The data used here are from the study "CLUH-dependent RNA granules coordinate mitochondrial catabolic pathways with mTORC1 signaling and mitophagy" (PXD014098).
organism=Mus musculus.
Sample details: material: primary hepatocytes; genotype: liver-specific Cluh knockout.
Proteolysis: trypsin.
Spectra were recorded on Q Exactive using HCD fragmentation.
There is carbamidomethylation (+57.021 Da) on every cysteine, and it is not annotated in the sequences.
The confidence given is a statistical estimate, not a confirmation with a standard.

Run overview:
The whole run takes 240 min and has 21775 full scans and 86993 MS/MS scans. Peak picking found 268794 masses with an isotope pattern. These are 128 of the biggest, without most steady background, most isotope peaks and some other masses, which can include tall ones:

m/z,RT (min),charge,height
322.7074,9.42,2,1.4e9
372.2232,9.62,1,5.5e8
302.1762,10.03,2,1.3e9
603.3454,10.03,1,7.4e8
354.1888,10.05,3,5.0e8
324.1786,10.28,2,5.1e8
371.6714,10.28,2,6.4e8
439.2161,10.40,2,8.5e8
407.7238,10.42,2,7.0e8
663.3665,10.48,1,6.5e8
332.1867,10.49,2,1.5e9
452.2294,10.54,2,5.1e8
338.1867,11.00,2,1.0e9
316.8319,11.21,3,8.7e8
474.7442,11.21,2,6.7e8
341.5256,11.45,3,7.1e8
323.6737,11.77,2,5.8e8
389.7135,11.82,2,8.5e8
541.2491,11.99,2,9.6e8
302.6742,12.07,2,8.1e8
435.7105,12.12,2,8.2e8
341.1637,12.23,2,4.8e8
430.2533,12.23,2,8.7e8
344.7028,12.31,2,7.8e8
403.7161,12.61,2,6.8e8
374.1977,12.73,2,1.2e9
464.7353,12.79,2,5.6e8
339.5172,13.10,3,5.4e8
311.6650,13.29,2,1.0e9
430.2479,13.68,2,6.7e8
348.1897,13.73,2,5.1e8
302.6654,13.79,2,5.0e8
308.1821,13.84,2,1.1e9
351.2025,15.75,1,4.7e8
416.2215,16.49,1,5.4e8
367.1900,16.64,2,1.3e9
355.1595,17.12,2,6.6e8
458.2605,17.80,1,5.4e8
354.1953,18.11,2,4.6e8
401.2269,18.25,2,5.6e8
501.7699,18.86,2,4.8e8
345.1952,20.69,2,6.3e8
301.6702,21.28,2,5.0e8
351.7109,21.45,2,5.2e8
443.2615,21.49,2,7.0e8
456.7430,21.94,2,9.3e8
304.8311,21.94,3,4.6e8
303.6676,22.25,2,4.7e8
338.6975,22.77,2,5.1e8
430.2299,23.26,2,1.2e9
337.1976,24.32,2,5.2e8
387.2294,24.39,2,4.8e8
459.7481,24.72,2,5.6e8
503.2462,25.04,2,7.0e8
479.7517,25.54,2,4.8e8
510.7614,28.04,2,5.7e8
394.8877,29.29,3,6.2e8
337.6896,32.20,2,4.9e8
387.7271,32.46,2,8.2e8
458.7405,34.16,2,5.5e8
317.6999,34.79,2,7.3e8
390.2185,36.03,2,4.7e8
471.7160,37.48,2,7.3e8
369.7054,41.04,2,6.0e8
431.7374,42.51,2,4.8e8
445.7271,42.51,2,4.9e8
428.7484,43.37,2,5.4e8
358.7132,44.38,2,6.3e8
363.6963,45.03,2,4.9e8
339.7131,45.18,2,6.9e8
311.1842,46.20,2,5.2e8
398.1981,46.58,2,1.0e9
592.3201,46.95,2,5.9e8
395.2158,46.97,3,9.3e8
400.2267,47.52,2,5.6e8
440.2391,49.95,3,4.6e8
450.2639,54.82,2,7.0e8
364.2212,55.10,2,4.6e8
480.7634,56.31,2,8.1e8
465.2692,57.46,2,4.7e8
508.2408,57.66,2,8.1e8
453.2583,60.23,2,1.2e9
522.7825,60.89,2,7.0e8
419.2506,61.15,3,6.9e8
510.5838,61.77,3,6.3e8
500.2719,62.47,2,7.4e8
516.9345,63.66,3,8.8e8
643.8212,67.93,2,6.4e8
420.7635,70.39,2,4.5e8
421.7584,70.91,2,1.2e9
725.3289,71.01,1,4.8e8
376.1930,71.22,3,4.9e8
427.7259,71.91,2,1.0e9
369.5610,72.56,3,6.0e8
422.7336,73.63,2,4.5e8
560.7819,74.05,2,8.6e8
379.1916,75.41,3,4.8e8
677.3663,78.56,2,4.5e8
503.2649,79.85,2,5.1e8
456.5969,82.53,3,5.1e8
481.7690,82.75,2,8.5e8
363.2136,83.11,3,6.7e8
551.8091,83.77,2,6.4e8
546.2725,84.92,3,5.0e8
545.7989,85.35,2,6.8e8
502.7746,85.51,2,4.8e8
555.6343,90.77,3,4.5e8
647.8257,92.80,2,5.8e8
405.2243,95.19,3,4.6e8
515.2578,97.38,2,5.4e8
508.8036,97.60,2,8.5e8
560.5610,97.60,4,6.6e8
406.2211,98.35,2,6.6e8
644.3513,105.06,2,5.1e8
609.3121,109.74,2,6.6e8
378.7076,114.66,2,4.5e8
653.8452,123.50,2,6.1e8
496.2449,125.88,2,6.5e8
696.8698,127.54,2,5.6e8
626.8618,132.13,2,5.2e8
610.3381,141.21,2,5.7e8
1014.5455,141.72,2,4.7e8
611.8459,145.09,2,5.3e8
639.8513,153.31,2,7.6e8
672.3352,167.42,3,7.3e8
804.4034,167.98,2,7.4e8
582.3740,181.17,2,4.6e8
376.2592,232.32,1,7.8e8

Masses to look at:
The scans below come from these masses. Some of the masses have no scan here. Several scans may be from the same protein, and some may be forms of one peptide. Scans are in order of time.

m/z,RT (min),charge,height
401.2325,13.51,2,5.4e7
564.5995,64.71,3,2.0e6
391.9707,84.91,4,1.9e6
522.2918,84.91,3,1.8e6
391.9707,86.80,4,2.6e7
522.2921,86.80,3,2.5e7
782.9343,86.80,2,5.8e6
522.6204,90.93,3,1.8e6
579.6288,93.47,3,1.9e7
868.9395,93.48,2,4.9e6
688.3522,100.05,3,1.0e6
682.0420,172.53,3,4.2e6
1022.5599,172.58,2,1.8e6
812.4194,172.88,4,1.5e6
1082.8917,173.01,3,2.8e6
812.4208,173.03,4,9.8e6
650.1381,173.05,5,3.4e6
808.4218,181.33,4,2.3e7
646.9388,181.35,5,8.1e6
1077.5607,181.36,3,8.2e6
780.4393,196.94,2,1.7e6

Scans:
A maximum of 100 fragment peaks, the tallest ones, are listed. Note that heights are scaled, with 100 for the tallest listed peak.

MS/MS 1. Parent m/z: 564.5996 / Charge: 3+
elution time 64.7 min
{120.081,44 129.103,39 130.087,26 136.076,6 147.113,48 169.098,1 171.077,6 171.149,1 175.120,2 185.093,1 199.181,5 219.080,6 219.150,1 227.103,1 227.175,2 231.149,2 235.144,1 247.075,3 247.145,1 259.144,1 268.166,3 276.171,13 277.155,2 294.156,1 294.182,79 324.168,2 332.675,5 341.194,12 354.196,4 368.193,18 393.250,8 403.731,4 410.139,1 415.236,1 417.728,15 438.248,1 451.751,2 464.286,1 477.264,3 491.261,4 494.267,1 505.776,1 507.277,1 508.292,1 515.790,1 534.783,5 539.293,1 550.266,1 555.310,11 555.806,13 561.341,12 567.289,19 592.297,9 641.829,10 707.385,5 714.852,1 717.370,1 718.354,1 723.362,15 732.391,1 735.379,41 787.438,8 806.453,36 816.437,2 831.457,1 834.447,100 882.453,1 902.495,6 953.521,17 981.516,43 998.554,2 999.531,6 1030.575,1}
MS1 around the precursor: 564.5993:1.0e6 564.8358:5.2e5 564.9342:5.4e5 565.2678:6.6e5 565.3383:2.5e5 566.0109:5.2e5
Peptide: DMYVN(deam)TIGHREAER, probability 50%; else another sequence or form, probability 50%
Protein: Enoyl-CoA delta isomerase 1, mitochondrial (Eci1, P42125), if the peptide is right
Fragment ions:
y12++	723.362
y11++	641.829
y10++	592.297
a2	219.080
imm Y	136.076
y9++	534.783
b2	247.075
y1	175.120
y12-NH3++	714.852
b3	410.139

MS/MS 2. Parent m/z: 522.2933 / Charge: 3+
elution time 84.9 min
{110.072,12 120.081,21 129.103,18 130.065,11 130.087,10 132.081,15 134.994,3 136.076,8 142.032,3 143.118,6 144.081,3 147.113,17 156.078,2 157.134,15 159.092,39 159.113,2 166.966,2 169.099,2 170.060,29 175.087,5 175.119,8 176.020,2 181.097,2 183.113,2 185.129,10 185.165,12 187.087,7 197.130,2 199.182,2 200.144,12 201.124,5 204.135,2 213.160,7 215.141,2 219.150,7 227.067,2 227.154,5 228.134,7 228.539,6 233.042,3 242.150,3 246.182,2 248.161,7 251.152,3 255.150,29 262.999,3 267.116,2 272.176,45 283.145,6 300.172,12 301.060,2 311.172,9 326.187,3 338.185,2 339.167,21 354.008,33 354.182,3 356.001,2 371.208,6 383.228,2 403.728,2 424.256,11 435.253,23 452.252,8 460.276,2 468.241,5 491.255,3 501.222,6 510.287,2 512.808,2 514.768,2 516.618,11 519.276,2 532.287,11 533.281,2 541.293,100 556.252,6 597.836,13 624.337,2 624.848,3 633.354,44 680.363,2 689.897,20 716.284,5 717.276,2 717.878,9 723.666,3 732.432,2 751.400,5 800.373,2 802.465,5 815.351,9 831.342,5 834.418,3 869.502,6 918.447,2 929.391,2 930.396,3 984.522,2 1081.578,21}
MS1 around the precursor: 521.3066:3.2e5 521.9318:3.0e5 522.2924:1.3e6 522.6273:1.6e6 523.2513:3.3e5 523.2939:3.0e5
Peptide: WLAIPDHSRQLTK, probability 99%
Protein: Enoyl-CoA delta isomerase 1, mitochondrial (Eci1, P42125)
Fragment ions:
y9++	541.293
a2	272.176
y11++	633.354
imm W	159.092
y7++	435.253
y9	1081.578
y12++	689.897
y1-H2O	129.103
y1	147.113
internal-LA-CO	157.134
y10++	597.836
imm H	110.072
b2	300.172
prec-NH3+++	516.618
y9-H2O++	532.287
y1-NH3	130.087
internal-LA	185.129
y2	248.161
b3	371.208
y7	869.502
internal-QL	242.150
y6	732.432
y8	984.522
internal-LT	215.141
internal-LT-H2O	197.130

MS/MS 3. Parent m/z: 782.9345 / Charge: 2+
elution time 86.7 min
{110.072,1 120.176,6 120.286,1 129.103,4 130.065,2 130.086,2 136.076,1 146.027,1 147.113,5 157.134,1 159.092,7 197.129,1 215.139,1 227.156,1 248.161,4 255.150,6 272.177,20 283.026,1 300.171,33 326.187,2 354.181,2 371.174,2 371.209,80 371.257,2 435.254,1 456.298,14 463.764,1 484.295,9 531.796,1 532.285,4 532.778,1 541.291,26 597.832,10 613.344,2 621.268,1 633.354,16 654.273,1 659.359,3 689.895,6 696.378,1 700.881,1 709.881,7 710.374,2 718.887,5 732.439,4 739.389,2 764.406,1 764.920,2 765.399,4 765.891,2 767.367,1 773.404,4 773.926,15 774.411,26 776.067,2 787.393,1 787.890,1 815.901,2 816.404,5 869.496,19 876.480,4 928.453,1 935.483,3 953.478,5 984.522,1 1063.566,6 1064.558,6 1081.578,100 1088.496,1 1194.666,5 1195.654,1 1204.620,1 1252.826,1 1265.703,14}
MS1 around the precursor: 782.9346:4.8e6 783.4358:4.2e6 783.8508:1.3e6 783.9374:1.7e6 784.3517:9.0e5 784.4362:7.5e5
The same neutral mass as scan 2, in a different charge state, but 2 min later. The peaks in common include scan 2's y7, y7++, y8, y9, y9++, y10++, y11++ and y12++.
Peptide: WLAIPDHSRQLTK, probability 99%
Protein: Enoyl-CoA delta isomerase 1, mitochondrial (Eci1, P42125)
Fragment ions:
y9	1081.578
b3	371.209
b2	300.171
y9++	541.291
a2	272.177
y7	869.496
y11++	633.354
prec-H2O++	773.926
y11	1265.703
a4	456.298
y10++	597.832
b4	484.295
imm W	159.092
b12++	709.881
y9-NH3	1064.558
y9-H2O	1063.566
y12++	689.895
y1	147.113
y10	1194.666
y1-H2O	129.103
y6	732.439
y9-H2O++	532.285
y2	248.161
b11++	659.359
y1-NH3	130.086
b6	696.378
b12-H2O++	700.881
b10	1204.620
y9-NH3++	532.778
internal-LT	215.139
y8	984.522
y7++	435.254
imm H	110.072
internal-LT-H2O	197.129

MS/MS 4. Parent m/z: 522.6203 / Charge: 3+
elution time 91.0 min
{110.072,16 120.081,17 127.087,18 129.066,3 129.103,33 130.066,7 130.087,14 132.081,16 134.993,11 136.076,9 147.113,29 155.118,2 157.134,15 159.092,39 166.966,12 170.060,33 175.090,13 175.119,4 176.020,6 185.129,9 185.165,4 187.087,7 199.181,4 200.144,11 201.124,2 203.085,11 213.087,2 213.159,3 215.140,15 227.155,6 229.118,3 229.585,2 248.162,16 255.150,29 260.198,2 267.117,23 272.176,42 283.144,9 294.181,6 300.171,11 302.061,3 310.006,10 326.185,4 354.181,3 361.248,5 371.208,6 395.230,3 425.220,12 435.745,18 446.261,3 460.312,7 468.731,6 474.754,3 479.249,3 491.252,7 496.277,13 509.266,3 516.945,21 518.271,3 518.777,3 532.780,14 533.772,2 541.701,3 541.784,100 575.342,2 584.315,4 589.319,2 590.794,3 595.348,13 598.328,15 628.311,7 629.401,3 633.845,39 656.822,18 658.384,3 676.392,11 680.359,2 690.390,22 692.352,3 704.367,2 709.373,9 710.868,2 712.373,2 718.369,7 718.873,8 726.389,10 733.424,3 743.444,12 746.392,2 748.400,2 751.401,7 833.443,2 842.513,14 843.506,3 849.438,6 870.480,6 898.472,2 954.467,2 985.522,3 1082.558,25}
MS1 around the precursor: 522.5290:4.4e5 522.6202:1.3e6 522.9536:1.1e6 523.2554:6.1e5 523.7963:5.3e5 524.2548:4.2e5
Against scan 2, the neutral mass is about 0.98 Da heavier. Recurring here: scan 2's b2, b3, y1 and y2. Moved by the same mass, divided by the ion's charge: scan 2's y6 to 733.424, y7 to 870.480, y7++ to 435.745, y8 to 985.522, y9 to 1082.558.
Peptide: WLAIPDHSRQ(deam)LTK, probability 95%
Protein: Enoyl-CoA delta isomerase 1, mitochondrial (Eci1, P42125)
Fragment ions:
y9++	541.784
a2	272.176
imm W	159.092
y11++	633.845
y1-H2O	129.103
y1	147.113
y9	1082.558
y12++	690.390
prec-NH3+++	516.945
y7++	435.745
imm H	110.072
y2	248.162
y10++	598.328
internal-LA-CO	157.134
internal-LT	215.140
y1-NH3	130.087
y9-H2O++	532.780
b2	300.171
internal-LA	185.129
y7	870.480
b3	371.208
y3	361.248
y6	733.424
y8	985.522
b7	833.443
y10-H2O++	589.319
internal-PD	213.087

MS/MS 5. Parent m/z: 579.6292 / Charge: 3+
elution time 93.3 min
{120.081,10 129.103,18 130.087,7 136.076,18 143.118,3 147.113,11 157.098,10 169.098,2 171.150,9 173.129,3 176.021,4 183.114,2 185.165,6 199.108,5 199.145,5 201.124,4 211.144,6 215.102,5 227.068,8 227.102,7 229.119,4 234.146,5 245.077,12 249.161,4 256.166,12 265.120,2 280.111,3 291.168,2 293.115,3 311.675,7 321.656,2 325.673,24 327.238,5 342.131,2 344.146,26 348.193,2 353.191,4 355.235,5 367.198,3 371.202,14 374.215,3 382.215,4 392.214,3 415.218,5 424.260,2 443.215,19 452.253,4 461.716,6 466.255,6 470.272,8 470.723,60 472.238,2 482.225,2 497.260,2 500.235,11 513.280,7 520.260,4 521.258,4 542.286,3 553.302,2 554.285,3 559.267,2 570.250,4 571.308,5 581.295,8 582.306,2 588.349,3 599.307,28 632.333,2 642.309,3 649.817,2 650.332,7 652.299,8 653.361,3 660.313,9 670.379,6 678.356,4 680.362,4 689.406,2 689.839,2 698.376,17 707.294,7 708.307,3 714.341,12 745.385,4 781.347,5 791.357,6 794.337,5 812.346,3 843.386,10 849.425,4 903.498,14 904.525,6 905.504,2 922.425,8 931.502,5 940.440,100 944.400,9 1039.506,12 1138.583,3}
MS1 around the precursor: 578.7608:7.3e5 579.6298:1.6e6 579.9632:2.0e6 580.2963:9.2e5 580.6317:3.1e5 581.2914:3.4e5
Peptide: VGVVDEVVPEDQ(deam)VHSK, probability 95%
Protein: Enoyl-CoA delta isomerase 1, mitochondrial (Eci1, P42125)
Fragment ions:
y8	940.440
y8++	470.723
b6	599.307
internal-VDE	344.146
internal-VVDE	443.215
a2	129.103
b7	698.376
y3	371.202
b3	256.166
y9	1039.506
y6	714.341
internal-DE	245.077
y1	147.113
b2	157.098
y7	843.386
internal-VV-CO	171.150
b6-H2O	581.295
internal-DE-H2O	227.068
y8-H2O	922.425
y4	470.272
internal-PE	227.102
y1-NH3	130.087
y8-H2O++	461.716
a7	670.379
a4	327.238
internal-VD	215.102
internal-PE-CO	199.108
internal-VV	199.145
y2	234.146
b4	355.235
a6	571.308
internal-EV-CO	201.124
internal-EV	229.119
b7-H2O	680.362
b5-H2O	452.253
y9++	520.260
y3-H2O	353.191
internal-PED	342.131

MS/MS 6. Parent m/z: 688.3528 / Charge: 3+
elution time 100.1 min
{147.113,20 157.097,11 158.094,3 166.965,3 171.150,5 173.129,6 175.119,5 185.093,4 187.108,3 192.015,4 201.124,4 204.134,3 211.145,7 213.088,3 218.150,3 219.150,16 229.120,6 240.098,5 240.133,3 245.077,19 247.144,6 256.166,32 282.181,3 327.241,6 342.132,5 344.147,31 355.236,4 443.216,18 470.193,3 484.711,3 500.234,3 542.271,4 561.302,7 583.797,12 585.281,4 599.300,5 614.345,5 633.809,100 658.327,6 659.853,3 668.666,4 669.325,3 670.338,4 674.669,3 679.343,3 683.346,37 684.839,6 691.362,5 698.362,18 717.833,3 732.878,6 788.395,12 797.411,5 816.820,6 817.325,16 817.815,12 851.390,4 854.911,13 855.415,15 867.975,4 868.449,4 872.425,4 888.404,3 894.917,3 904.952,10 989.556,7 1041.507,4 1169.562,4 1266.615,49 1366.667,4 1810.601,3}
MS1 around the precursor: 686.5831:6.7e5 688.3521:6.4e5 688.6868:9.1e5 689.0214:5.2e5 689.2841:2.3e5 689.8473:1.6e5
Against scan 5, this peptide measures about 326.17 Da heavier. Recurring here: scan 5's b2, b3, b4, b6 and b7. Moved by the same mass, divided by the ion's charge: scan 5's y7 to 1169.562 (y9 here), y8++ to 633.809 (y10++ here), y9++ to 683.346 (y11++ here).
Peptide: VGVVDEVVPEDQVHSK(succ)AR, probability 80%; else another sequence or form, probability 20%
Protein: Enoyl-CoA delta isomerase 1, mitochondrial (Eci1, P42125), if the peptide is right
Fragment ions:
y10++	633.809
b12	1266.615
y11++	683.346
b3	256.166
internal-VDE	344.147
internal-DE	245.077
internal-VVDE	443.216
b7	698.362
y14++ M+1	855.415
y14++	854.911
y13-H2O++	788.395
b2	157.097
y4	561.302
y12++	732.878
y3-NH3++	229.120
a4	327.241
y1	175.119
y6	797.411
b6	599.300
internal-PED	342.132
y9	1169.562
y9++	585.281
b4	355.236
internal-PEDQ	470.193
y1-NH3	158.094

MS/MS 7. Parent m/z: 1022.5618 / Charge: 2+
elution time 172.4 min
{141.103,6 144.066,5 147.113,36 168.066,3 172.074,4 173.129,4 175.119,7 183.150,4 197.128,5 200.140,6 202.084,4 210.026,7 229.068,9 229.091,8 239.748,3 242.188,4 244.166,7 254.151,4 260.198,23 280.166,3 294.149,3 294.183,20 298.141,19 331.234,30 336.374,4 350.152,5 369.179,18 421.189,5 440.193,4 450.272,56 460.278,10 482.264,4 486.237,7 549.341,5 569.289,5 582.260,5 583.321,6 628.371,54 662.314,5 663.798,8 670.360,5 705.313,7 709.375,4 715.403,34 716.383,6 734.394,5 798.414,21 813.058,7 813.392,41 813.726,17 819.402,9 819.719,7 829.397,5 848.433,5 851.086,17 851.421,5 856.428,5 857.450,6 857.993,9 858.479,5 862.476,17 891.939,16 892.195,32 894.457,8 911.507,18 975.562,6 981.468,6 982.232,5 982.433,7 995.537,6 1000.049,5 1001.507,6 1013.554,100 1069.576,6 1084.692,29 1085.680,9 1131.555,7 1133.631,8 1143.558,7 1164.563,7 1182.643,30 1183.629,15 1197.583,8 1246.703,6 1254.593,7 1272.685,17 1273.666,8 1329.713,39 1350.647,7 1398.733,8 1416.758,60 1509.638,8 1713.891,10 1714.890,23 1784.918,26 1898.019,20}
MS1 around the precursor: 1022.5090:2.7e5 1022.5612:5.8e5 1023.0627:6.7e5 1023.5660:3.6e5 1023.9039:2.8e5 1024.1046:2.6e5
Peptide: EAERALQLGTLFSPAEALK, probability 95%
Protein: Enoyl-CoA delta isomerase 1, mitochondrial (Eci1, P42125)
Fragment ions:
prec-H2O++	1013.554
b13	1416.758
y6	628.371
b12	1329.713
y1	147.113
y7	715.403
b11	1182.643
y3	331.234
b17	1784.918
y2	260.198
b7	798.414
b18	1898.019
internal-PAE	298.141
b8	911.507
internal-PAEA	369.179
y8	862.476
y4	460.278
b16	1713.891
y16++	857.993
y11	1133.631
b8-NH3	894.457
b13-H2O	1398.733
b4	486.237
b10	1069.576
b11-NH3++	583.321
y9	975.562
b16++	857.450
y12	1246.703
b6	670.360
b16-H2O++	848.433
internal-PAEAL	482.264
y2-H2O	242.188

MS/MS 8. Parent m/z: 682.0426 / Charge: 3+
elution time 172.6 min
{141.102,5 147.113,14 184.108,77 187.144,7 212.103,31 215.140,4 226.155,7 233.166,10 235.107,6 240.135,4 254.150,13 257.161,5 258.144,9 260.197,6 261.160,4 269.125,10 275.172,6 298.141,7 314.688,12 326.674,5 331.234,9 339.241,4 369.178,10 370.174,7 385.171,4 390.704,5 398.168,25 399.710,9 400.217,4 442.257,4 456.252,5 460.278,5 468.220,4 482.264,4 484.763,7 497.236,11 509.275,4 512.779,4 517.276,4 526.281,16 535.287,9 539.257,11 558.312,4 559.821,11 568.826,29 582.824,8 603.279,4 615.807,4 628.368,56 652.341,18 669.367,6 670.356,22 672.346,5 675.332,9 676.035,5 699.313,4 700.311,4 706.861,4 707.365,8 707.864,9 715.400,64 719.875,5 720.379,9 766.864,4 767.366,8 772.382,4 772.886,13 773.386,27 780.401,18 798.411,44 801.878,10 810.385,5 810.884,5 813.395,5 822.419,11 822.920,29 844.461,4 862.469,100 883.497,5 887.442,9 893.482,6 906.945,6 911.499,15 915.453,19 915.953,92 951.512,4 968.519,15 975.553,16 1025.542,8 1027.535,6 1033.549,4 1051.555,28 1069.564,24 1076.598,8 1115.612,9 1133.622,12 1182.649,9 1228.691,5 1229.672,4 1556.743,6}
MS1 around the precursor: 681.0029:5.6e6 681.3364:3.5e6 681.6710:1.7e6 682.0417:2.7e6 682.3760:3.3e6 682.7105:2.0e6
The same neutral mass as scan 7, in a different charge state and at about the same time. The peaks in common include that scan's y2, y3, y4, y6, y7, y8, y9 and y11.
Peptide: EAERALQLGTLFSPAEALK, probability 99%
Protein: Enoyl-CoA delta isomerase 1, mitochondrial (Eci1, P42125)
Fragment ions:
y8	862.469
y7	715.400
y6	628.368
b7	798.411
b10-H2O	1051.555
b10	1069.564
b6	670.356
b7-H2O	780.401
b6-H2O	652.341
y9	975.553
b10-H2O++	526.281
b8	911.499
b9	968.519
y1	147.113
y11	1133.622
y6++	314.688
b5-H2O	539.257
internal-PAEA	369.178
internal-LF-CO	233.166
b11	1182.649
b10++	535.287
b7++	399.710
y3	331.234
y11-H2O	1115.612
b11-H2O++	582.824
y10	1076.598
b9++	484.763
internal-PAE	298.141
internal-TL-CO	187.144
b4-NH3++	235.107
y2	260.197
b8-H2O	893.482
y4	460.278
b6-H2O++	326.674
b7-H2O++	390.704
prec-H2O+++	676.035
a8	883.497
y12-H2O	1228.691
b8++	456.252
internal-PAEAL	482.264
internal-LF	261.160
y8-H2O	844.461
internal-SPAE	385.171
y12-NH3	1229.672
b4-H2O	468.220
internal-TL	215.140
internal-QLGT	400.217
y11-H2O++	558.312

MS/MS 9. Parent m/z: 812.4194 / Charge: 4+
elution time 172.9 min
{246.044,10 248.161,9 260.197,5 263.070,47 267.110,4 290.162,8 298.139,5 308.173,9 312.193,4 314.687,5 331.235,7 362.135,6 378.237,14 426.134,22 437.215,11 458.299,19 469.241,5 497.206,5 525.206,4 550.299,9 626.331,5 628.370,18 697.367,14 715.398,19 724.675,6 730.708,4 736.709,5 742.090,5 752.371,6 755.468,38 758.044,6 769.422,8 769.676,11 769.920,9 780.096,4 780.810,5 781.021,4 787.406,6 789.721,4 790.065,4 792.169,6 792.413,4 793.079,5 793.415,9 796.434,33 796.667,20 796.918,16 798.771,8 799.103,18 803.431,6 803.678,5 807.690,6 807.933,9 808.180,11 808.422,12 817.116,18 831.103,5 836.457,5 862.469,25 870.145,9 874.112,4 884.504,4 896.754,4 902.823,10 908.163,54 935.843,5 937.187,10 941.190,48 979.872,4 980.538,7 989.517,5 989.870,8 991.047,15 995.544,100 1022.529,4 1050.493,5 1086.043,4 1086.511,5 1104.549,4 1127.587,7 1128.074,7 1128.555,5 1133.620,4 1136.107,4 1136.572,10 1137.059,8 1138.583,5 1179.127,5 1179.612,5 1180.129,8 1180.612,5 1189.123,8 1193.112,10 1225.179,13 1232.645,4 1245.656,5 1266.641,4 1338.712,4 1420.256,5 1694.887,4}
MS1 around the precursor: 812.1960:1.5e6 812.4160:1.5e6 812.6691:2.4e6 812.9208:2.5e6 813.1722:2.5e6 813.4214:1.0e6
Relative to scan 7, the neutral mass is about 1202.54 Da heavier. The peaks in common include scan 7's y2, y3, y6, y7, y8 and y11.
Peptide: DM(ox)YVNTIGHREAERALQLGTLFSPAEALK, probability 99%
Protein: Enoyl-CoA delta isomerase 1, mitochondrial (Eci1, P42125)
Fragment ions:
y27+++	995.544
y25+++	908.163
y26+++	941.190
b2	263.070
y8	862.469
b3	426.134
y7	715.398
y22+++ M+1	799.103
y6	628.370
b21++	1193.112
b20++	1136.572
internal-IGH	308.173
y24+++	870.145
y22+++	798.771
y22-NH3++	1189.123
y3	331.235
b20+++	758.044
b3-CH4SO	362.135
y2	260.197
y6++	314.687
internal-PAE	298.139
y23+++	836.457
a4	497.206
b19++	1086.043
b4	525.206
b22++	1266.641
y11	1133.620

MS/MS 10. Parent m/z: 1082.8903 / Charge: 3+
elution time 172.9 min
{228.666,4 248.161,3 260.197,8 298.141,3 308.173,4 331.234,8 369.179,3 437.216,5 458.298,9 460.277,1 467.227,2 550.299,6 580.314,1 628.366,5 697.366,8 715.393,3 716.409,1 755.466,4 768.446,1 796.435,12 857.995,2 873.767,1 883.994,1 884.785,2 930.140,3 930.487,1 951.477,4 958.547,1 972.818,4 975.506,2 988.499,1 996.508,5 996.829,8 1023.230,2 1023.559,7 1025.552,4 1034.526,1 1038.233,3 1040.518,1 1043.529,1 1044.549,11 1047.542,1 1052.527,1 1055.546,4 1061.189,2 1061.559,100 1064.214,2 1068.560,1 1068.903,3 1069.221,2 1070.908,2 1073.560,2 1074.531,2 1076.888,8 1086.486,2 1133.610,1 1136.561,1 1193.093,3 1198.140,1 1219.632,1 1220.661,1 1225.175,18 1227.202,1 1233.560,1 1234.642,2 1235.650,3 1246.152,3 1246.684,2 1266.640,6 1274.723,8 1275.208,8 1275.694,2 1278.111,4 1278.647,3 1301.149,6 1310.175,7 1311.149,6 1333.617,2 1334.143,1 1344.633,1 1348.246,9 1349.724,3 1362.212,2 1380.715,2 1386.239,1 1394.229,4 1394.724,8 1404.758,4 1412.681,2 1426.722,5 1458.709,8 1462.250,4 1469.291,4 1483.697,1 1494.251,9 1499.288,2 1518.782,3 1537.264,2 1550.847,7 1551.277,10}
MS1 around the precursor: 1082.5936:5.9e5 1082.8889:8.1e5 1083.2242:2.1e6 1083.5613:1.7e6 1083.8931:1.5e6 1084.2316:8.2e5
Same neutral mass as scan 9, in a different charge state and at about the same time. Shared peaks include that scan's b20++, b21++, b22++, y2, y3, y6, y7 and y11.
Peptide: DM(ox)YVNTIGHREAERALQLGTLFSPAEALK, probability 90%
Protein: Enoyl-CoA delta isomerase 1, mitochondrial (Eci1, P42125)
Fragment ions:
prec-CH4SO+++	1061.559
y28+++	1044.549
b27++	1494.251
b26++	1458.709
y2	260.197
prec-H2O+++	1076.888
y3	331.234
b23++	1310.175
b22++	1266.640
b23-H2O++	1301.149
y6	628.366
y7	715.393
b21++	1193.093
y12	1246.684
y16++	857.995
y11	1133.610
b20++	1136.561
y4	460.277

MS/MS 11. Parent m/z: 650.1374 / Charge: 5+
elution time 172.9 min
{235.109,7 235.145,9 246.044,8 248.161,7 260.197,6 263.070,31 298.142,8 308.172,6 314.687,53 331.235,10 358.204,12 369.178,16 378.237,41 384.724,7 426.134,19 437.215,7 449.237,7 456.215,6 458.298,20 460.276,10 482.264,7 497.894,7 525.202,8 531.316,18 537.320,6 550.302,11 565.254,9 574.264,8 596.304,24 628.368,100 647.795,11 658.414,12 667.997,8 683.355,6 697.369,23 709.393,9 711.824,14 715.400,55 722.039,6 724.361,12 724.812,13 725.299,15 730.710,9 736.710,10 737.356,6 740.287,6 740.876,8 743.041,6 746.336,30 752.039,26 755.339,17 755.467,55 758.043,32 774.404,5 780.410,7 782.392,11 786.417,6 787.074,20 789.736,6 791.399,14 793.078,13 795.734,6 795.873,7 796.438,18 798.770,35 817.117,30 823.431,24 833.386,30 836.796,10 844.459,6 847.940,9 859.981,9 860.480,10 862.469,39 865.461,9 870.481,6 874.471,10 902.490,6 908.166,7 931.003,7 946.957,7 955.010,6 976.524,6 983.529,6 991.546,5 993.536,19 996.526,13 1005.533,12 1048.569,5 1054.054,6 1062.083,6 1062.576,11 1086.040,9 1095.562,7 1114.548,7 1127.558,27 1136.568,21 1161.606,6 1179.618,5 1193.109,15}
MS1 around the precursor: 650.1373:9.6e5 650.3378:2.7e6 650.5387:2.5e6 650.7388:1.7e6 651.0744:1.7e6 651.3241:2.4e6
Same neutral mass as scan 10, in a different charge state and at about the same time. Shared peaks include scan 10's b20++, b21++, y2, y3, y4, y6 and y7.
Peptide: DM(ox)YVNTIGHREAERALQLGTLFSPAEALK, probability 99%
Protein: Enoyl-CoA delta isomerase 1, mitochondrial (Eci1, P42125)
Fragment ions:
y6	628.368
y7	715.400
y6++	314.687
y8	862.469
y22+++	798.770
b20+++	758.043
b2	263.070
b20-H2O++	1127.558
b20++	1136.568
b3	426.134
y5	531.316
internal-PAEA	369.178
b21++	1193.109
b19+++	724.361
y7++	358.204
y3	331.235
y4	460.276
b19++	1086.040
internal-PAE	298.142
b4	525.202
internal-PAEAL	482.264
y25+++	908.166
internal-TLFS	449.237
b6	740.287
internal-IGH	308.172
y8-H2O	844.459
b21+++	795.734
y2	260.197

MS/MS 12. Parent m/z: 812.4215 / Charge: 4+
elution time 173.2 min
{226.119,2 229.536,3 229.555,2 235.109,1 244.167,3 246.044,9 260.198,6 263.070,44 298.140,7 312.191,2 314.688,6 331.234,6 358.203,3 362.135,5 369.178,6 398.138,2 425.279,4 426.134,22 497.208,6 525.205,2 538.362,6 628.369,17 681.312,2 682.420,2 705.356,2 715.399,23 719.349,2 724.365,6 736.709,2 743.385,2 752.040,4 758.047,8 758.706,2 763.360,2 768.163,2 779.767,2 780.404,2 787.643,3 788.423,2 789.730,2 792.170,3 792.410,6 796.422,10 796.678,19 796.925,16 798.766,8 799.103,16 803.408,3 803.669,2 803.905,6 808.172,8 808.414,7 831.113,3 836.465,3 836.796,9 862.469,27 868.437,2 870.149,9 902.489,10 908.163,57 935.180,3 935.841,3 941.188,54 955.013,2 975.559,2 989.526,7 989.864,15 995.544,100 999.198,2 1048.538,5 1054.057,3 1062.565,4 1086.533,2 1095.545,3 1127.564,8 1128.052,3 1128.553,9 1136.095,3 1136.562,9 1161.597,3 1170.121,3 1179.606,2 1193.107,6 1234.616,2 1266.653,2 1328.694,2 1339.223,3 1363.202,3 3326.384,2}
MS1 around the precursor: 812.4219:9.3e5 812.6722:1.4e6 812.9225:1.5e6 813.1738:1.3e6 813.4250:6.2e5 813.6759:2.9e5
The same neutral mass as scan 11, at another charge and at about the same time. Shared peaks include scan 11's y3, y6, y6++, y7, y7++, y8, y22+++ and y25+++.
Peptide: DM(ox)YVNTIGHREAERALQLGTLFSPAEALK, probability 99%
Protein: Enoyl-CoA delta isomerase 1, mitochondrial (Eci1, P42125)
Fragment ions:
y27+++	995.544
y25+++	908.163
y26+++	941.188
b2	263.070
y8	862.469
y7	715.399
b3	426.134
prec-CH4SO++++ M+1	796.678
y6	628.369
y22+++ M+1	799.103
prec-CH4SO++++ M+2	796.925
prec-CH4SO++++	796.422
y24+++	870.149
b20-NH3++ M+1	1128.553
b20++	1136.562
y22+++	798.766
b20+++	758.047
b20-H2O++	1127.564
prec-NH3++++	808.172
internal-PAE	298.140
y2	260.198
y3	331.234
a4	497.208
b19+++	724.365
y6++	314.688
b21++	1193.107
internal-PAEA	369.178
b3-CH4SO	362.135
b18-H2O++	1048.538
b20-NH3++	1128.052
y7++	358.203
y23+++	836.465
y9	975.559
b22++	1266.653
y21+++	779.767
b18+++	705.356
b4	525.205
a3	398.138
internal-FS	235.109

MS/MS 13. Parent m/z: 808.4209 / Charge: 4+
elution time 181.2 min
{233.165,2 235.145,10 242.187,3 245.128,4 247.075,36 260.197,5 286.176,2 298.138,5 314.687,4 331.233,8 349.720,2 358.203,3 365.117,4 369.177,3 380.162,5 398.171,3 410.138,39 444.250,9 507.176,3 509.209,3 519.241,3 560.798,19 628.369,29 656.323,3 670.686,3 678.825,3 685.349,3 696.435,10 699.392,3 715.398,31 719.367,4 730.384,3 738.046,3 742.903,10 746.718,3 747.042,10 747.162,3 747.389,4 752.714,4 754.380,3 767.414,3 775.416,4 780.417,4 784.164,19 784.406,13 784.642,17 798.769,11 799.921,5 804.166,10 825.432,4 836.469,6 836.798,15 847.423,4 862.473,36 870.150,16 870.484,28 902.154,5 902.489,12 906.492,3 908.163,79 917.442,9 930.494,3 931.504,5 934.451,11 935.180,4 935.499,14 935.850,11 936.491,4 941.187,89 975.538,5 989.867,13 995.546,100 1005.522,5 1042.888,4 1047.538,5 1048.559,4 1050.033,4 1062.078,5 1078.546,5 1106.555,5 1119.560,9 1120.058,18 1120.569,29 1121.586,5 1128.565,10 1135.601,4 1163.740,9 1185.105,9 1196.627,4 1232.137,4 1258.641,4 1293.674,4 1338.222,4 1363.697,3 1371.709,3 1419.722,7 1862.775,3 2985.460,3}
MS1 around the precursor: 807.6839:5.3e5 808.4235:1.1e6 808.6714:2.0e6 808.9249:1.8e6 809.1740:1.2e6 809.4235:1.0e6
Relative to scan 9, this peptide measures about 15.99 Da lighter. Recurring here: that scan's y7, y8, y22+++, y23+++, y24+++, y25+++, y26+++ and y27+++. Shifted by that mass, divided by the ion's charge: scan 9's b2 to 247.075, b3 to 410.138, b4 to 509.209, b20++ to 1128.565, b20+++ to 752.714.
Peptide: DMYVNTIGHREAERALQLGTLFSPAEALK, probability 90%
Protein: Enoyl-CoA delta isomerase 1, mitochondrial (Eci1, P42125)
Fragment ions:
y27+++	995.546
y26+++	941.187
y25+++	908.163
b3	410.138
y8	862.473
b2	247.075
y7	715.398
y6	628.369
b20-NH3++ M+1	1120.569
y24+++ M+1	870.484
b20-NH3++	1120.058
y24+++	870.150
y23+++ M+1	836.798
y22+++	798.769
b20++	1128.565
prec-NH3++++	804.166
b21++	1185.105
b20-H2O++	1119.560
y3	331.233
y23+++	836.469
internal-PAE	298.138
y2	260.197
b20+++	752.714
y6++	314.687
b22++	1258.641
internal-PAEA	369.177
b4	509.209
y2-H2O	242.187
y7++	358.203

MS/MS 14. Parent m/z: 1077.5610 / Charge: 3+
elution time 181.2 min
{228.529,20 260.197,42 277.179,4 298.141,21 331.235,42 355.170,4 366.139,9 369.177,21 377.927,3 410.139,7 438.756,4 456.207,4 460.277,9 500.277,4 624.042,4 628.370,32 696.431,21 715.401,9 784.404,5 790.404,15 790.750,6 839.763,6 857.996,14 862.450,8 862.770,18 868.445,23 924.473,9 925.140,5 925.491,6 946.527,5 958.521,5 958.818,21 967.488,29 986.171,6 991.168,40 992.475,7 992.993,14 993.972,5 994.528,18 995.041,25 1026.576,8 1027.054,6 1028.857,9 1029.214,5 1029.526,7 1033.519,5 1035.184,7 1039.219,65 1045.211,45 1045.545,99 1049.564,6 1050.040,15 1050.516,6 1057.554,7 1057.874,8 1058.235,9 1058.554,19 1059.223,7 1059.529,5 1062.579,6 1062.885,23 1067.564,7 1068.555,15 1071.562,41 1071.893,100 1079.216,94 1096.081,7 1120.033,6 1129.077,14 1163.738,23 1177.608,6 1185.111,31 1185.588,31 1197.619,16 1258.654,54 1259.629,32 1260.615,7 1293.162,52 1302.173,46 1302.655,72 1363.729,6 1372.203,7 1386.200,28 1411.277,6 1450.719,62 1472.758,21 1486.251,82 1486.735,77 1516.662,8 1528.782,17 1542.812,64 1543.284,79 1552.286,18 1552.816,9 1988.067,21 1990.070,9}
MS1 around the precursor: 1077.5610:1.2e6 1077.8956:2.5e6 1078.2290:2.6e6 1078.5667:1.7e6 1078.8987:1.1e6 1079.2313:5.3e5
Same neutral mass as scan 13, in a different charge state and at about the same time. Recurring here: that scan's b3, b21++, b22++, y2, y3, y6 and y7.
Peptide: DMYVNTIGHREAERALQLGTLFSPAEALK, probability 90%
Protein: Enoyl-CoA delta isomerase 1, mitochondrial (Eci1, P42125)
Fragment ions:
prec-NH3+++	1071.893
b27++	1486.251
y28+++	1039.219
b28++	1542.812
b26++	1450.719
b22++	1258.654
b23-H2O++	1293.162
b23++	1302.173
y2	260.197
y3	331.235
prec-H2O+++	1071.562
y6	628.370
b21++	1185.111
b25++	1386.200
internal-PAE	298.141
internal-PAEA	369.177
b17++	992.993
y16++	857.996
y4	460.277
y7	715.401
b13	1516.662
y8	862.450
b3	410.139
b20-NH3++	1120.033
y26++	1411.277
y9-NH3	958.521

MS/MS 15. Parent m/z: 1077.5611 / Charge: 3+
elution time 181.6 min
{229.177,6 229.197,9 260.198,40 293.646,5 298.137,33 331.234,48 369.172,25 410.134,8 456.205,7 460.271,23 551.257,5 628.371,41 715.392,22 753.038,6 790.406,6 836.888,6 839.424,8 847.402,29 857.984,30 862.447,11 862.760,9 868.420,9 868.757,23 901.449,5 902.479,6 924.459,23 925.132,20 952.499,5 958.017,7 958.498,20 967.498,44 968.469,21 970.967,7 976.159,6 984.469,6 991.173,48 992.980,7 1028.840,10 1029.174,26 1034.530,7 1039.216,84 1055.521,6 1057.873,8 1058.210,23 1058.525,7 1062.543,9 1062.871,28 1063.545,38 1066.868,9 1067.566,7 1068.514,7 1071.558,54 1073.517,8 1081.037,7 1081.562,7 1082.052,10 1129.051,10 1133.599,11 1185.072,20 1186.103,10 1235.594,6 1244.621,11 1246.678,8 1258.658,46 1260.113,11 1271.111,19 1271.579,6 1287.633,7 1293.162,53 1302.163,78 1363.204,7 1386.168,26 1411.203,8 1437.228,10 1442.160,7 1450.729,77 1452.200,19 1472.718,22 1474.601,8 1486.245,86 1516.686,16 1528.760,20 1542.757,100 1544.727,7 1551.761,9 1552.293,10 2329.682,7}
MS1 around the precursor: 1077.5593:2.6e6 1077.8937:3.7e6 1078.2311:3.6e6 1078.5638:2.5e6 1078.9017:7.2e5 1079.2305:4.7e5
Same precursor as scan 14 and at about the same time. The peaks in common include scan 14's b27++, y2, y3, y4, y6, y7, y16++ and y28+++.
Peptide: DMYVNTIGHREAERALQLGTLFSPAEALK, probability 90%
Protein: Enoyl-CoA delta isomerase 1, mitochondrial (Eci1, P42125)
Fragment ions:
b28++	1542.757
b27++	1486.245
y28+++	1039.216
b23++	1302.163
b26++	1450.729
prec-H2O+++	1071.558
b23-H2O++	1293.162
y3	331.234
b22++	1258.658
y6	628.371
y2	260.198
internal-PAE	298.137
y16++	857.984
y4	460.271
y7	715.392
b13	1516.686
y11	1133.599
b3	410.134
b17++	992.980
b14++	836.888
b17-NH3++	984.469

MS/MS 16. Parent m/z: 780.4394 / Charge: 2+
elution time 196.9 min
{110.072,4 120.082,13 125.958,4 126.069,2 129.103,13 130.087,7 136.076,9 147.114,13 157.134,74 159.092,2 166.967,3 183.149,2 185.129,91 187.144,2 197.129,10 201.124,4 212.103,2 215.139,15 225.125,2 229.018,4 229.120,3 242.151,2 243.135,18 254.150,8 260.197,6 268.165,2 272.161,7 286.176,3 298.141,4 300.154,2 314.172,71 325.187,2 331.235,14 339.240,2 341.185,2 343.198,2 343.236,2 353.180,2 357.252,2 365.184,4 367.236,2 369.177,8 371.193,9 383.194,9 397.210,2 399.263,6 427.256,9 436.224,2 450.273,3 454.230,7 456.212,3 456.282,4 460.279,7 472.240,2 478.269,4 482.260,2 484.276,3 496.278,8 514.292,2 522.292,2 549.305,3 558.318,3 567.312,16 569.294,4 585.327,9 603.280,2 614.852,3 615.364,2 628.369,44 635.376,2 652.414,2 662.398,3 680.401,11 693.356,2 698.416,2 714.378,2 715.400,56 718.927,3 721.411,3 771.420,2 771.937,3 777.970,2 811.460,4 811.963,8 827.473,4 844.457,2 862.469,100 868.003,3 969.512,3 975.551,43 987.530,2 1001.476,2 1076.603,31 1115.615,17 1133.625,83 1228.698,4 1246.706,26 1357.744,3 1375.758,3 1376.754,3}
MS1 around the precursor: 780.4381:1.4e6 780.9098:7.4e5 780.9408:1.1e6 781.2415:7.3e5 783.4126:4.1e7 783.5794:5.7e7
Against scan 8, this peptide measures about 484.24 Da lighter. The peaks in common include that scan's y3, y4, y6, y7, y8, y9, y10 and y11. Shifted by that mass: that scan's b7 to 314.172 (b3 here), b8 to 427.256 (b4 here), b9 to 484.276 (b5 here), b10 to 585.327 (b6 here), b11 to 698.416 (b7 here).
Peptide: ALQ(deam)LGTLFSPAEALK, probability 99%
Protein: Enoyl-CoA delta isomerase 1, mitochondrial (Eci1, P42125)
Fragment ions:
y8	862.469
b2	185.129
y11	1133.625
a2	157.134
b3	314.172
y7	715.400
y6	628.369
y9	975.551
y10	1076.603
y12	1246.706
internal-LQ(deam)	243.135
y11-H2O	1115.615
y11++	567.312
internal-TL	215.139
y3	331.235
y1	147.114
imm F	120.082
y1-H2O	129.103
b7-H2O	680.401
internal-TL-H2O	197.129
b4	427.256
b6	585.327
internal-PAEA	369.177
internal-LGT-H2O	254.150
y4	460.279
internal-LGT	272.161
y1-NH3	130.087
y2	260.197
a4	399.263
internal-PAE	298.141
y12-H2O	1228.698
a5	456.282
b8-H2O	827.473
y13 M+1	1376.754
y13	1375.758
a3	286.176
b5	484.276
y13-H2O	1357.744
y12-H2O++	614.852
internal-PAEAL	482.260
y8-H2O	844.457
internal-Q(deam)LG	300.154
b7	698.416
y5-NH3	514.292
internal-TL-CO	187.144

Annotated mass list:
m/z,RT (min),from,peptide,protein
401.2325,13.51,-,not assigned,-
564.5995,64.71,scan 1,DMYVN(deam)TIGHREAER (uncertain),"Eci1, if the peptide is right"
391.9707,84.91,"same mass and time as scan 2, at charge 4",WLAIPDHSRQLTK,Eci1
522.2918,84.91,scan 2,WLAIPDHSRQLTK,Eci1
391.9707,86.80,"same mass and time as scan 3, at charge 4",WLAIPDHSRQLTK,Eci1
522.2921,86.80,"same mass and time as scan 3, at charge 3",WLAIPDHSRQLTK,Eci1
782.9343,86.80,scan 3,WLAIPDHSRQLTK,Eci1
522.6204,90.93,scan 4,WLAIPDHSRQ(deam)LTK,Eci1
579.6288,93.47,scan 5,VGVVDEVVPEDQ(deam)VHSK,Eci1
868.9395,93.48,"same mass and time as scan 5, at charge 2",VGVVDEVVPEDQ(deam)VHSK,Eci1
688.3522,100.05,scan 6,VGVVDEVVPEDQVHSK(succ)AR (uncertain),"Eci1, if the peptide is right"
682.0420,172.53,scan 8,EAERALQLGTLFSPAEALK,Eci1
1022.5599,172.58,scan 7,EAERALQLGTLFSPAEALK,Eci1
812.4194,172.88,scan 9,DM(ox)YVNTIGHREAERALQLGTLFSPAEALK,Eci1
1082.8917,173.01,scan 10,DM(ox)YVNTIGHREAERALQLGTLFSPAEALK,Eci1
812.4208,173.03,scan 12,DM(ox)YVNTIGHREAERALQLGTLFSPAEALK,Eci1
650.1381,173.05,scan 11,DM(ox)YVNTIGHREAERALQLGTLFSPAEALK,Eci1
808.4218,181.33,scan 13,DMYVNTIGHREAERALQLGTLFSPAEALK,Eci1
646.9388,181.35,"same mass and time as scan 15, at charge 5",DMYVNTIGHREAERALQLGTLFSPAEALK,Eci1
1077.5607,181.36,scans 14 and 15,DMYVNTIGHREAERALQLGTLFSPAEALK,Eci1
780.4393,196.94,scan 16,ALQ(deam)LGTLFSPAEALK,Eci1

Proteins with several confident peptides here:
- Scans 2, 3, 4, 5, 7, 8, 9, 10, 11, 12, 13, 14, 15 and 16: 5 peptides of Enoyl-CoA delta isomerase 1, mitochondrial (Eci1, P42125). These scans cover residues 178-222 and 230-242 of its 289 residues. Scans 1 and 6 may belong here too.